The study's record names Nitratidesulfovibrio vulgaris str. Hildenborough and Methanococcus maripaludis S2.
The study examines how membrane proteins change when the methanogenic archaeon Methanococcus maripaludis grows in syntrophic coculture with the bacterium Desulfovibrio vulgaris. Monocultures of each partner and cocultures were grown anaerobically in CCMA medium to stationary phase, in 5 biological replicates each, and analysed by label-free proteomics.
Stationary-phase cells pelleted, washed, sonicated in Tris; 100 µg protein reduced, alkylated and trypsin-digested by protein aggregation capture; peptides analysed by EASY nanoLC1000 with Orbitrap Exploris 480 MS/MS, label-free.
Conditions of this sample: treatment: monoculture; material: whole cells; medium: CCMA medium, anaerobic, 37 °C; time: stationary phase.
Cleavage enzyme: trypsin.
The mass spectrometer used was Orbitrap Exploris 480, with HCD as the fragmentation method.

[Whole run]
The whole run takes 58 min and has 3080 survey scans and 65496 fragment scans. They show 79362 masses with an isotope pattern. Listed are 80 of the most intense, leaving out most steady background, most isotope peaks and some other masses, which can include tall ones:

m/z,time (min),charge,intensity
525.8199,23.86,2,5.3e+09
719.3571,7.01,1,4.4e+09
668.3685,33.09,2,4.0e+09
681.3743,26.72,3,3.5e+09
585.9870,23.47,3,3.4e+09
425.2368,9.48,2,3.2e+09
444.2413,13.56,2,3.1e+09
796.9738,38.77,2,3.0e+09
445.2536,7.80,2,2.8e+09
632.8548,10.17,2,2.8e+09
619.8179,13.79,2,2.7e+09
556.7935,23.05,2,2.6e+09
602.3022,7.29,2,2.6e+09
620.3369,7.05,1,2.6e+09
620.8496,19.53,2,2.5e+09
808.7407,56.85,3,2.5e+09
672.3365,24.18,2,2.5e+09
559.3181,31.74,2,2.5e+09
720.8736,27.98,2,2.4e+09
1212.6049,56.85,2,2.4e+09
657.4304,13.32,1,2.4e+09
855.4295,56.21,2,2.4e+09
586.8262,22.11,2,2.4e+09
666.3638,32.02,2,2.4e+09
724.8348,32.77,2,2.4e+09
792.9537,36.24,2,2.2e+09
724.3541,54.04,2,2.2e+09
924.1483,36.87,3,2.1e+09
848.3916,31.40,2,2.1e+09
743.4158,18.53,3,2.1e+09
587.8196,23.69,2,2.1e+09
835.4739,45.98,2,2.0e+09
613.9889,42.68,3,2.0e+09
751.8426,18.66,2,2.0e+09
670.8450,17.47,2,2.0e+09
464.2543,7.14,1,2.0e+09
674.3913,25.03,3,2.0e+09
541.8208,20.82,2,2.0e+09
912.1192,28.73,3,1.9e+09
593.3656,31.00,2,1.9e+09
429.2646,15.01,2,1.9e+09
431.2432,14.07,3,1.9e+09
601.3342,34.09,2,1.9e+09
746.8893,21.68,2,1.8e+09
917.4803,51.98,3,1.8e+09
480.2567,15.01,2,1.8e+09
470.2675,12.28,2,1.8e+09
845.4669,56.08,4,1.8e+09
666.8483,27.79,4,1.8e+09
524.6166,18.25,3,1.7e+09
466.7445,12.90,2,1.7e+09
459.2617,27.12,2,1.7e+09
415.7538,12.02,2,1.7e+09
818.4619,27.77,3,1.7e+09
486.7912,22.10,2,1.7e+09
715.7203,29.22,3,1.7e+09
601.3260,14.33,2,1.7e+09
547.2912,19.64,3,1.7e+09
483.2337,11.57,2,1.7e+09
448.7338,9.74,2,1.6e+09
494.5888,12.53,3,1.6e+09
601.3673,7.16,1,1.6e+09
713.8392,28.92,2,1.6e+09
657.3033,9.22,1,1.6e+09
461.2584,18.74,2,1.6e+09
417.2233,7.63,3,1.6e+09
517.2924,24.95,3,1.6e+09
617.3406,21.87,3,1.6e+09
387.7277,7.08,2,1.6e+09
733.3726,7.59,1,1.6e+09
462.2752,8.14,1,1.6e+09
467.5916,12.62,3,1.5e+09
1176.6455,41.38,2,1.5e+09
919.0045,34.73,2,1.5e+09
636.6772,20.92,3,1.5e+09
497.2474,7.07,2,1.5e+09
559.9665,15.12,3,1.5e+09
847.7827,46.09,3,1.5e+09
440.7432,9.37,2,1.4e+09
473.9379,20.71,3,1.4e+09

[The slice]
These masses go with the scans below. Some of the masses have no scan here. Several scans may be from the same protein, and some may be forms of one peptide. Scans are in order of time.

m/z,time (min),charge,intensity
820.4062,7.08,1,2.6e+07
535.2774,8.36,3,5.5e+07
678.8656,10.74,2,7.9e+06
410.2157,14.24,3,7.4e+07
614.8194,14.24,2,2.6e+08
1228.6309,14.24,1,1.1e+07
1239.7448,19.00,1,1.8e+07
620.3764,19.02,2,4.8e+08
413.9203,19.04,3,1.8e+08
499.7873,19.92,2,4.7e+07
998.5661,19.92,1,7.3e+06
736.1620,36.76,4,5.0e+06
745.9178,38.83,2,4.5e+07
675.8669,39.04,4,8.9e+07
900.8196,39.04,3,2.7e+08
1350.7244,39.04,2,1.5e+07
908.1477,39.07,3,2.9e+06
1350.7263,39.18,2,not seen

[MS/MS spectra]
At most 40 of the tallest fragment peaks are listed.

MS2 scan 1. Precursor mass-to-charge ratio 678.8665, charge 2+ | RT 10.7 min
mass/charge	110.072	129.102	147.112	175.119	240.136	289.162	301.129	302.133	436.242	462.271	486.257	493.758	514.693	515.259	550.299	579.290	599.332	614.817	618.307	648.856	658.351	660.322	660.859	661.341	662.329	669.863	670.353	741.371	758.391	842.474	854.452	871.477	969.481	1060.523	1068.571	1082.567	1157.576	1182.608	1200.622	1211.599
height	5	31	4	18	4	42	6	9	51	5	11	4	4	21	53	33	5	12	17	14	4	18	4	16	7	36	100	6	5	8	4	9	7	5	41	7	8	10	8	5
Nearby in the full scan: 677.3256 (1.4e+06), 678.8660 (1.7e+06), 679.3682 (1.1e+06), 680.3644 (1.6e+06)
Peptide: KELDLSRPENR [very strong, 99%]
Protein: Large ribosomal subunit protein uL1 (rpl1, Q6M0L0)
Fragment matches:
- y1, 175.119
- b2-H2O, 240.136
- y2, 289.162
- y7++, 436.242
- b4, 486.257
- y8++, 493.758
- y4, 515.259
- y9++, 550.299
- y10++, 614.817
- parent-H2O++, 669.863
- parent-NH3++, 670.353
- y6-NH3, 741.371
- y6, 758.391
- b7, 842.474
- y7-NH3, 854.452
- y7, 871.477
- y8-NH3, 969.481
- b9, 1068.571
- y9-NH3, 1082.567
- b10, 1182.608
- y10-NH3, 1211.599

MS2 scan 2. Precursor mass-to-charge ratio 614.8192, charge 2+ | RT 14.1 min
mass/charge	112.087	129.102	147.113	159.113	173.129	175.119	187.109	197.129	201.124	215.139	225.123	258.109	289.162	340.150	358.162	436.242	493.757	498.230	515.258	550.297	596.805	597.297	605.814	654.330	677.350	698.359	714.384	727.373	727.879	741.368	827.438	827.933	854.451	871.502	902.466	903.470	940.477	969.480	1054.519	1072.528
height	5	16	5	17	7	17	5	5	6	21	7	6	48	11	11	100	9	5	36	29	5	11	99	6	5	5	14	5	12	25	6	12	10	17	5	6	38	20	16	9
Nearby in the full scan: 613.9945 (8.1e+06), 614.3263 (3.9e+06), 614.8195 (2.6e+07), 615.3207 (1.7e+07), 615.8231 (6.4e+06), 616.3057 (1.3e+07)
Relative to scan 1, the neutral mass is about 128.09 Da lighter. Shared peaks include that scan's y1, y2, y4, y7++, y8++ and y9++. Moved by the same mass: that scan's b4 to 358.162 (b3 here), b7 to 714.384 (b6 here), b9 to 940.477 (b8 here), b10 to 1054.519 (b9 here).
Peptide: ELDLSRPENR [very strong, 99%]
Protein: Large ribosomal subunit protein uL1 (rpl1, Q6M0L0)
Fragment matches:
- imm R-NH3, 112.087
- internal-LS-CO, 173.129
- y1, 175.119
- internal-LS, 201.124
- a2, 215.139
- b2-H2O, 225.123
- y2, 289.162
- b3-H2O, 340.150
- b3, 358.162
- y7++, 436.242
- y8++, 493.757
- y4-NH3, 498.230
- y4, 515.258
- y9++, 550.297
- parent-H2O++, 605.814
- y5-NH3, 654.330
- b6, 714.384
- y6-NH3, 741.368
- y7-NH3, 854.451
- b8, 940.477
- y8-NH3, 969.480
- b9, 1054.519

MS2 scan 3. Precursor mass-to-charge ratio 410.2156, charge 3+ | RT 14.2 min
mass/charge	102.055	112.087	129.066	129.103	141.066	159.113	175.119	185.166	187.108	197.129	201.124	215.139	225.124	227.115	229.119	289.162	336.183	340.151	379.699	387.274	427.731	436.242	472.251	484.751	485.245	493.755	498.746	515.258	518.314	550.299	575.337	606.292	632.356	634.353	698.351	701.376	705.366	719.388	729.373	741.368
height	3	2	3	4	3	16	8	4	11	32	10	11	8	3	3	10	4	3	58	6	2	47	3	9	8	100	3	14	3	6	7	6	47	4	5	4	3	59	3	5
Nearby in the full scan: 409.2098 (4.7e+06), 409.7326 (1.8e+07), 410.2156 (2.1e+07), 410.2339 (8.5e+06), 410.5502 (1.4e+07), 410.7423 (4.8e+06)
Same neutral mass as scan 2, in a different charge state and at about the same time. Recurring here: that scan's y1, y2, y4, y7++, y8++ and y9++.
Peptide: ELDLSRPENR [very strong, 99%]
Protein: Large ribosomal subunit protein uL1 (rpl1, Q6M0L0)
Fragment matches:
- a1, 102.055
- imm R-NH3, 112.087
- y1, 175.119
- internal-LS, 201.124
- a2, 215.139
- b2-H2O, 225.124
- internal-LD, 229.119
- y2, 289.162
- y5++, 336.183
- b3-H2O, 340.151
- y6++, 379.699
- y7-NH3++, 427.731
- y7++, 436.242
- internal-DLSR, 472.251
- y8-H2O++, 484.751
- y8-NH3++, 485.245
- y8++, 493.755
- y4, 515.258
- y9++, 550.299
- y6-NH3, 741.368
Likely co-fragmented peptide: VSGGMIVR (2+, m/z 409.73): b2 187.108, y3 387.274, y4 518.314, y5 575.337, y6 632.356, y7 719.388

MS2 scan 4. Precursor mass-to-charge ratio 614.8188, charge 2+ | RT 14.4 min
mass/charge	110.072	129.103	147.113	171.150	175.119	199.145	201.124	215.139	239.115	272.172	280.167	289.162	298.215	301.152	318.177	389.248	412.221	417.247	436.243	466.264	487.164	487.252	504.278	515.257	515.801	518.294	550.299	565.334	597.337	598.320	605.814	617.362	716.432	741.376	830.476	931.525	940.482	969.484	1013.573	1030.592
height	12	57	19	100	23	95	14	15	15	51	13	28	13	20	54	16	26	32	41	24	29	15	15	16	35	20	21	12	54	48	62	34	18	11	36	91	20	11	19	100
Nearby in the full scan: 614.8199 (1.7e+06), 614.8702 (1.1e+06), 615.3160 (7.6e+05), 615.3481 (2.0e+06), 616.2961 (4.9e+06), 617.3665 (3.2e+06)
Same precursor as scan 2 and at about the same time. Shared peaks include that scan's b8, y1, y2, y4, y7++ and y9++.
Peptide: ELDLSRPENR [very strong, 99%]
Protein: Large ribosomal subunit protein uL1 (rpl1, Q6M0L0)
Fragment matches:
- y1, 175.119
- a2, 215.139
- y2, 289.162
- y7++, 436.243
- y4, 515.257
- y9++, 550.299
- parent-H2O++, 605.814
- y6-NH3, 741.376
- b8, 940.482
- y8-NH3, 969.484

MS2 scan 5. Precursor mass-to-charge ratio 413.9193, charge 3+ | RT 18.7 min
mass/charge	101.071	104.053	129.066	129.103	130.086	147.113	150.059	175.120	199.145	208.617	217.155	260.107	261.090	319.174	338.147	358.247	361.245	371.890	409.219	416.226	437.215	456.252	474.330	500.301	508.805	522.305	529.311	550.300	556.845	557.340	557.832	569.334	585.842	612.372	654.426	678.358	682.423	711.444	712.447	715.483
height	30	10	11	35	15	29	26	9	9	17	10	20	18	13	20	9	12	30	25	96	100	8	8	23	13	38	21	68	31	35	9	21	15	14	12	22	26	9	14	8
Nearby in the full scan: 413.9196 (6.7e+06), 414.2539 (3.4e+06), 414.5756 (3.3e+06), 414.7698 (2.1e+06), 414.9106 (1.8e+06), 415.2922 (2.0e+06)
Peptide: LKEQIVLPSGR [very strong, 99%]
Protein: Large ribosomal subunit protein uL1 (rpl1, Q6M0L0)
Fragment matches:
- imm Q, 101.071
- y1, 175.120
- y4++, 208.617
- y3, 319.174
- y4, 416.226
- y5, 529.311
- b5, 612.372
- b6, 711.444

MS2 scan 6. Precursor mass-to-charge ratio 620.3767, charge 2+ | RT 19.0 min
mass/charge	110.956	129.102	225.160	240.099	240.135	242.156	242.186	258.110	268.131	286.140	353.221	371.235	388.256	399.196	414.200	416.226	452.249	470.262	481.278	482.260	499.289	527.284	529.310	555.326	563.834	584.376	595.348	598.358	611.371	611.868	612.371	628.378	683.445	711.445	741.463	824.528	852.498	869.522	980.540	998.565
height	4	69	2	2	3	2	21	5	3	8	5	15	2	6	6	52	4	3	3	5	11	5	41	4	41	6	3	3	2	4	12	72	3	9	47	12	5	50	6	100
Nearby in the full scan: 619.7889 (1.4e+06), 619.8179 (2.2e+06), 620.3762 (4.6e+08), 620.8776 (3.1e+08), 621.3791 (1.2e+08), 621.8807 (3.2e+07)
Same neutral mass as scan 5, in a different charge state and at about the same time. The peaks in common include scan 5's b5, b6, y4 and y5.
Peptide: LKEQIVLPSGR [very strong, 99%]
Protein: Large ribosomal subunit protein uL1 (rpl1, Q6M0L0)
Fragment matches:
- b2-NH3, 225.160
- internal-EQ-H2O, 240.099
- b2, 242.186
- internal-EQ, 258.110
- b3-H2O, 353.221
- y4-NH3, 399.196
- y4, 416.226
- internal-EQIV, 470.262
- b4-H2O, 481.278
- b4-NH3, 482.260
- b4, 499.289
- y5, 529.310
- y10-NH3++, 555.326
- y10++, 563.834
- a5, 584.376
- b5-NH3, 595.348
- parent-H2O++, 611.371
- parent-NH3++, 611.868
- b5, 612.371
- y6, 628.378
- a6, 683.445
- b6, 711.445
- y7, 741.463
- b7, 824.528
- y8-NH3, 852.498
- y8, 869.522
- y9, 998.565

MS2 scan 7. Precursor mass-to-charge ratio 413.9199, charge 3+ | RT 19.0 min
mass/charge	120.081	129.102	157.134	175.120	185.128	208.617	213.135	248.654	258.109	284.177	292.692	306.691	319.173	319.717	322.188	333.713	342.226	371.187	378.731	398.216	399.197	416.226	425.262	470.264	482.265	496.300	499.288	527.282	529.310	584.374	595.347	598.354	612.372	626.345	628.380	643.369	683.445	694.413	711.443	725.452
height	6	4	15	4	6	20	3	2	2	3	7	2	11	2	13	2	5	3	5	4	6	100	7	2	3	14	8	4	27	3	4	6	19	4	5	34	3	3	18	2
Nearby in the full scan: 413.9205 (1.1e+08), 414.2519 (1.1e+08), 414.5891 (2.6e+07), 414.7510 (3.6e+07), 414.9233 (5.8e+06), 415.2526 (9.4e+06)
Same neutral mass as scan 6, at another charge and at about the same time. The peaks in common include scan 6's b4, b5, b6, y4, y5 and y6.
Peptide: LKEQIVLPSGR [very strong, 99%]
Protein: Large ribosomal subunit protein uL1 (rpl1, Q6M0L0)
Fragment matches:
- y1, 175.120
- y4++, 208.617
- internal-EQ, 258.109
- b5++, 306.691
- y3, 319.173
- y4-H2O, 398.216
- y4-NH3, 399.197
- y4, 416.226
- internal-EQIV, 470.264
- b4-NH3, 482.265
- b9-NH3++, 496.300
- b4, 499.288
- y5, 529.310
- a5, 584.374
- b5-NH3, 595.347
- b5, 612.372
- y6, 628.380
- a6, 683.445
- b6-NH3, 694.413
- b6, 711.443

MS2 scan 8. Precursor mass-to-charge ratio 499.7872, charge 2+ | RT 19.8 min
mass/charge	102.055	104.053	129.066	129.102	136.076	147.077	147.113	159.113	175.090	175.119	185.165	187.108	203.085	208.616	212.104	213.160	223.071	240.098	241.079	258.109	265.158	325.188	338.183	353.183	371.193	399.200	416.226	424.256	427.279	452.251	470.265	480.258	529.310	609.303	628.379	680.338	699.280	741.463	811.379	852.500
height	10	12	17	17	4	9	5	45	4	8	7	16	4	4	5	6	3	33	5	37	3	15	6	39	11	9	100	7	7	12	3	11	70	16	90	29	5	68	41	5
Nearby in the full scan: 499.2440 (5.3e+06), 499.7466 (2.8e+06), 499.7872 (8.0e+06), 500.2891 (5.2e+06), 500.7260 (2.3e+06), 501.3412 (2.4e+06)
Relative to scan 5, this peptide measures about 241.18 Da lighter. Recurring here: that scan's y1, y4, y4++ and y5. Moved by the same mass: scan 5's b5 to 371.193 (b3 here), b6 to 470.265 (b4 here).
Peptide: EQIVLPSGR [very strong, 99%]
Protein: Large ribosomal subunit protein uL1 (rpl1, Q6M0L0)
Fragment matches:
- a1, 102.055
- y1, 175.119
- internal-IV-CO, 185.165
- y4++, 208.616
- internal-IV, 213.160
- b2-H2O, 240.098
- b2-NH3, 241.079
- b2, 258.109
- y5++, 265.158
- b3-H2O, 353.183
- b3, 371.193
- y4-NH3, 399.200
- y4, 416.226
- b4-H2O, 452.251
- b4, 470.265
- y5, 529.310
- y6, 628.379
- y7, 741.463
- y8-NH3, 852.500
Likely co-fragmented peptide: SVMAESFAR (2+, m/z 499.24): b2 187.108, y4 480.258, y5 609.303, y6 680.338, y7 811.379

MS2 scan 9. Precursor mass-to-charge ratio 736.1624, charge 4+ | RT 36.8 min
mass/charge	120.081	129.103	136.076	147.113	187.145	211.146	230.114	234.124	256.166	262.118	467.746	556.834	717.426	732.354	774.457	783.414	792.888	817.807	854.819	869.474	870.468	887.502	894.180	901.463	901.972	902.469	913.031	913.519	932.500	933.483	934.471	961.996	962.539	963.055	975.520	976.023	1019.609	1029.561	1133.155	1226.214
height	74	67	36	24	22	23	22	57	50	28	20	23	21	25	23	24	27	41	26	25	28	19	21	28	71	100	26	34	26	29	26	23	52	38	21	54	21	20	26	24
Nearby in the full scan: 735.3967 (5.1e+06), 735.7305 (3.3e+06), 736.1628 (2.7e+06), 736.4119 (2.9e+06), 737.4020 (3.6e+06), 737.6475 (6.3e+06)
Peptide: NFTQSVDLIVNLKELDLSRPENRLK [strong, 90%]
Protein: Large ribosomal subunit protein uL1 (rpl1, Q6M0L0)
Fragment matches:
- imm F, 120.081
- y1-H2O, 129.103
- y1, 147.113
- a2, 234.124
- b2, 262.118
- y9++, 556.834
- y18+++, 717.426
- y21+++, 817.807
- y23+++, 894.180
- y15++, 913.031
- b24+++, 932.500
- y16++, 962.539
- y19++, 1133.155
- y21++, 1226.214

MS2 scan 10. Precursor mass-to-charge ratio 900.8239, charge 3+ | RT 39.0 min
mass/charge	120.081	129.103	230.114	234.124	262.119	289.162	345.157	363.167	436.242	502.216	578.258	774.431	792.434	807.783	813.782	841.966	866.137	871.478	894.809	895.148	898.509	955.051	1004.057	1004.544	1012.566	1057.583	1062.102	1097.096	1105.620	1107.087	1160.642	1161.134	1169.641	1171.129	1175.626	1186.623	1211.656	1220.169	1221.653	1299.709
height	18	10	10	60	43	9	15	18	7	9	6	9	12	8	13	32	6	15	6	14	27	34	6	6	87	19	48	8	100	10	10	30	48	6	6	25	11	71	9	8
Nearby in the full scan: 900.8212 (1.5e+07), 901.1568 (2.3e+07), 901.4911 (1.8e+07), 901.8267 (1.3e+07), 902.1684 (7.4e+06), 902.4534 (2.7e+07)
Compared with scan 9, the neutral mass is about 241.17 Da lighter. Recurring here: scan 9's b2. Moved by the same mass, divided by the ion's charge: scan 9's y9++ to 436.242 (y7++ here), y15++ to 792.434 (y13++ here), y16++ to 841.966 (y14++ here), y19++ to 1012.566 (y17++ here), y21++ to 1105.620 (y19++ here).
Peptide: NFTQSVDLIVNLKELDLSRPENR [very strong, 99%]
Protein: Large ribosomal subunit protein uL1 (rpl1, Q6M0L0)
Fragment matches:
- imm F, 120.081
- internal-TQ, 230.114
- a2, 234.124
- b2, 262.119
- y2, 289.162
- b3-H2O, 345.157
- b3, 363.167
- y7++, 436.242
- b5, 578.258
- y13++, 792.434
- y21+++, 813.782
- y14++, 841.966
- y7, 871.478
- parent-H2O+++, 894.809
- parent-NH3+++, 895.148
- y15++, 898.509
- y16++, 955.051
- y17-NH3++, 1004.057
- y17++, 1012.566
- y18++, 1062.102
- y19-NH3++, 1097.096
- y19++, 1105.620
- y20-H2O++, 1160.642
- y20-NH3++, 1161.134
- y20++, 1169.641
- y21-NH3++, 1211.656
- y21++, 1220.169

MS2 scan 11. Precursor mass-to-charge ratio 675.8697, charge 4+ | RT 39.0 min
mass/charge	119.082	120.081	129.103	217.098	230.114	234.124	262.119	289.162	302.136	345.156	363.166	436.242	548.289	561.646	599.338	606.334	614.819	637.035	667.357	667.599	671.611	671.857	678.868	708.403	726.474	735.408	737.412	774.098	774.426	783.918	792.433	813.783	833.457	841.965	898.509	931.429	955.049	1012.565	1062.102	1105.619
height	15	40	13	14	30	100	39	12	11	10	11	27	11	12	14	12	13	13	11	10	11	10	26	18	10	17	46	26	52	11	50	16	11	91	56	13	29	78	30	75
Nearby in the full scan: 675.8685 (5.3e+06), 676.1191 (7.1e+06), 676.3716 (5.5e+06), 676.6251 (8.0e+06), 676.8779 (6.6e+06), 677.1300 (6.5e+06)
Same neutral mass as scan 10, at another charge and at about the same time. Recurring here: scan 10's y13++, y14++, y15++, y16++, y17++, y18++, y19++ and y21+++.
Peptide: NFTQSVDLIVNLKELDLSRPENR [very strong, 99%]
Protein: Large ribosomal subunit protein uL1 (rpl1, Q6M0L0)
Fragment matches:
- imm F, 120.081
- internal-TQ, 230.114
- a2, 234.124
- b2, 262.119
- y2, 289.162
- internal-SVD, 302.136
- b3-H2O, 345.156
- b3, 363.166
- y7++, 436.242
- y14+++, 561.646
- y15+++, 599.338
- y10++, 614.819
- y16+++, 637.035
- parent-NH3++++, 671.611
- parent-NH3++++ M+1, 671.857
- y11++, 678.868
- y18+++, 708.403
- y12++, 735.408
- y19+++, 737.412
- y13-NH3++, 783.918
- y13++, 792.433
- y21+++, 813.783
- y14-NH3++, 833.457
- y14++, 841.965
- y15++, 898.509
- y16++, 955.049
- y17++, 1012.565
- y18++, 1062.102
- y19++, 1105.619

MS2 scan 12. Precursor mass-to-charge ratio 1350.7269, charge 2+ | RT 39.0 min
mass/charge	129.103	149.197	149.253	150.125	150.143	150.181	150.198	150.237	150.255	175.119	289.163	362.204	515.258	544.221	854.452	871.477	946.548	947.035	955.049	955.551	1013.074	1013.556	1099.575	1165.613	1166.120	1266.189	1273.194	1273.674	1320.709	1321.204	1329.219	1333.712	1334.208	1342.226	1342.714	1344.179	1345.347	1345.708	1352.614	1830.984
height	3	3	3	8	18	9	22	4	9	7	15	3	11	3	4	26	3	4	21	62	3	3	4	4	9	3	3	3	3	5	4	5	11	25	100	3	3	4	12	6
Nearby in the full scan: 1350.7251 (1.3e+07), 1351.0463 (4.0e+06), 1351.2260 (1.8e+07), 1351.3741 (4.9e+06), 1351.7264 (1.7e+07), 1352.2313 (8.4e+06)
Same neutral mass as scan 10, in a different charge state and at about the same time. Recurring here: scan 10's y2, y7 and y16++.
Peptide: NFTQSVDLIVNLKELDLSRPENR [strong, 90%]
Protein: Large ribosomal subunit protein uL1 (rpl1, Q6M0L0)
Fragment matches:
- y1, 175.119
- y2, 289.163
- y4, 515.258
- y7-NH3, 854.452
- y7, 871.477
- y16++, 955.049

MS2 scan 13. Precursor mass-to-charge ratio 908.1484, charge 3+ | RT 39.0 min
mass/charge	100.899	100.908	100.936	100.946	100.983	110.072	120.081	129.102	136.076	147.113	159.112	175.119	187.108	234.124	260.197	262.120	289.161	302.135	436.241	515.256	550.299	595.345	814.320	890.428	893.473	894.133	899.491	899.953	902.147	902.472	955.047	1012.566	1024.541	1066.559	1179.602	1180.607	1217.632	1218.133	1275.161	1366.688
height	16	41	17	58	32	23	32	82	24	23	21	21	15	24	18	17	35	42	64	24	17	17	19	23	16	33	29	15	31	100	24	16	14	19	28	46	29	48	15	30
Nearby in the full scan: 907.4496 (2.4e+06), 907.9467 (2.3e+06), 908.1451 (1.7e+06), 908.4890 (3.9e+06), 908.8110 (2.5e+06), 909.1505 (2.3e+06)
Peptide: NFTQSVDLIVNLKELDLSRPENR with a sodium ion in place of a proton (+21.982 Da) (unlocalised) [weak, 40%]; alternatively something else [weak, 60%]
Protein: Large ribosomal subunit protein uL1 (rpl1, Q6M0L0), if the peptide is right
Fragment matches:
- imm F, 120.081
- y1, 175.119
- a2, 234.124
- b2, 262.120
- y2, 289.161
- y7++, 436.241
- y4, 515.256
- y9++, 550.299
- parent-H2O+++, 902.147
- parent-NH3+++, 902.472
- y16++, 955.047
- b21++, 1217.632
- b21++ M+1, 1218.133
- b12, 1366.688

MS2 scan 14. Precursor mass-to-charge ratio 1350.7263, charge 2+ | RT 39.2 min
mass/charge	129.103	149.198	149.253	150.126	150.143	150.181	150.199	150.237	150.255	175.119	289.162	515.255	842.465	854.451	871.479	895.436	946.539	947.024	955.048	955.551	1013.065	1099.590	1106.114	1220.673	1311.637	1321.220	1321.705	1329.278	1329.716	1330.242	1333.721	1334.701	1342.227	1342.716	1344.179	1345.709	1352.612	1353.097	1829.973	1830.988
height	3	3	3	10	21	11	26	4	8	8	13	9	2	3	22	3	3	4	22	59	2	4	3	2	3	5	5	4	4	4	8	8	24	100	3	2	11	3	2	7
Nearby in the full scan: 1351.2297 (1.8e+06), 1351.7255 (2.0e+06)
The same precursor as scan 12 and at about the same time. Recurring here: that scan's y1, y2, y4, y7 and y16++.
Peptide: NFTQSVDLIVNLKELDLSRPENR [strong, 90%]
Protein: Large ribosomal subunit protein uL1 (rpl1, Q6M0L0)
Fragment matches:
- y1, 175.119
- y2, 289.162
- y4, 515.255
- y7-NH3, 854.451
- y7, 871.479
- y16-NH3++, 946.539
- y16++, 955.048
- y9, 1099.590
- parent-NH3++, 1342.227
- b16, 1829.973

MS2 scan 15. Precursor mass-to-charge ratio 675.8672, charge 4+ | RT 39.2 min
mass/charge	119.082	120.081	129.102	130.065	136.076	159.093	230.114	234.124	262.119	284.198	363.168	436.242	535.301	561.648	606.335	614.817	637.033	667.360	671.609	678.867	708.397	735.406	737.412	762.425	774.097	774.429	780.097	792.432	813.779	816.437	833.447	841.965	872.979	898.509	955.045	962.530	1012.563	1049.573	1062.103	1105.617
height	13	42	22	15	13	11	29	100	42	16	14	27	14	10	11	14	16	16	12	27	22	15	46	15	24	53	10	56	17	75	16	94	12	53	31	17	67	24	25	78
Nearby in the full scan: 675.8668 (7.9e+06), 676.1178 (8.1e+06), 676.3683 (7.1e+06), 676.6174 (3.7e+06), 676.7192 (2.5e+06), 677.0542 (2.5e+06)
The same precursor as scan 11 and at about the same time. Recurring here: scan 11's y16++, y16+++, y17++, y18++, y18+++, y19++, y19+++ and y21+++.
Peptide: NFTQSVDLIVNLKELDLSRPENR [very strong, 99%]
Protein: Large ribosomal subunit protein uL1 (rpl1, Q6M0L0)
Fragment matches:
- imm F, 120.081
- internal-TQ, 230.114
- a2, 234.124
- b2, 262.119
- b3, 363.168
- y7++, 436.242
- y14+++, 561.648
- y10++, 614.817
- y16+++, 637.033
- parent-NH3++++, 671.609
- y11++, 678.867
- y18+++, 708.397
- y12++, 735.406
- y19+++, 737.412
- y20+++, 780.097
- y13++, 792.432
- y21+++, 813.779
- y14-NH3++, 833.447
- y14++, 841.965
- y15++, 898.509
- y16++, 955.045
- y17++, 1012.563
- y18++, 1062.103
- y19++, 1105.617

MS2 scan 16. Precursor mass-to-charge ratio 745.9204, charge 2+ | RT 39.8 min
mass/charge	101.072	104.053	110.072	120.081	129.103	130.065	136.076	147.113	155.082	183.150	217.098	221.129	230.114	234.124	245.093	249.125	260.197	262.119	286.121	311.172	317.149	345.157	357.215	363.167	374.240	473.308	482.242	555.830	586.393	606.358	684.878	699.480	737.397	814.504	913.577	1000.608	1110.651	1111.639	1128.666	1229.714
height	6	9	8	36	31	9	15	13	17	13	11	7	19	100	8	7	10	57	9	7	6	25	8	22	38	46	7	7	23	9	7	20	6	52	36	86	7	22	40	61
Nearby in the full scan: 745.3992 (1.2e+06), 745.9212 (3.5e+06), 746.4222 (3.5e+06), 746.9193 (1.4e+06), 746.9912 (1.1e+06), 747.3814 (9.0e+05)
Peptide: NFTQSVDLIVNLK [very strong, 99%]
Protein: Large ribosomal subunit protein uL1 (rpl1, Q6M0L0)
Fragment matches:
- imm Q, 101.072
- imm F, 120.081
- y1-H2O, 129.103
- y1, 147.113
- internal-FT-CO, 221.129
- internal-TQ, 230.114
- a2, 234.124
- b2-NH3, 245.093
- internal-FT, 249.125
- y2, 260.197
- b2, 262.119
- internal-TQS, 317.149
- b3-H2O, 345.157
- y3-NH3, 357.215
- b3, 363.167
- y3, 374.240
- y4, 473.308
- y10-H2O++, 555.830
- y5, 586.393
- y11-H2O++, 606.358
- y6, 699.480
- parent-NH3++, 737.397
- y7, 814.504
- y8, 913.577
- y9, 1000.608
- y10-H2O, 1110.651
- y10-NH3, 1111.639
- y10, 1128.666
- y11, 1229.714

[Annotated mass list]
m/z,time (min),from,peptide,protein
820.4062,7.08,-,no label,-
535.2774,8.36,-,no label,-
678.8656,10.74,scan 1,KELDLSRPENR,rpl1
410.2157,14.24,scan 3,ELDLSRPENR,rpl1
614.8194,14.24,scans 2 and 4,ELDLSRPENR,rpl1
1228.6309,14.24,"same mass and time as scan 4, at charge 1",ELDLSRPENR,rpl1
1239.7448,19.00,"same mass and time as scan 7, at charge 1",LKEQIVLPSGR,rpl1
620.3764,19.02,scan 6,LKEQIVLPSGR,rpl1
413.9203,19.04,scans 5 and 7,LKEQIVLPSGR,rpl1
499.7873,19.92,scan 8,EQIVLPSGR,rpl1
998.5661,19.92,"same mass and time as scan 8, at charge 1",EQIVLPSGR,rpl1
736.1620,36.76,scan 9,NFTQSVDLIVNLKELDLSRPENRLK,rpl1
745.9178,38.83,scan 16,NFTQSVDLIVNLK,rpl1
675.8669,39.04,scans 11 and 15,NFTQSVDLIVNLKELDLSRPENR,rpl1
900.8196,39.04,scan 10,NFTQSVDLIVNLKELDLSRPENR,rpl1
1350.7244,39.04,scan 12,NFTQSVDLIVNLKELDLSRPENR,rpl1
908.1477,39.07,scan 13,NFTQSVDLIVNLKELDLSRPENR + a sodium ion in place of a proton (+21.982 Da) (site open) (only a guess),"rpl1, if the peptide is right"
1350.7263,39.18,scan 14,NFTQSVDLIVNLKELDLSRPENR,rpl1

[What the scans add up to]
- Scans 1, 2, 3, 4, 5, 6, 7, 8, 9, 10, 11, 12, 14, 15 and 16: 7 peptides of Large ribosomal subunit protein uL1 (rpl1, Q6M0L0). These scans cover residues 21-54 of its 213 residues. Scan 13 may belong here too.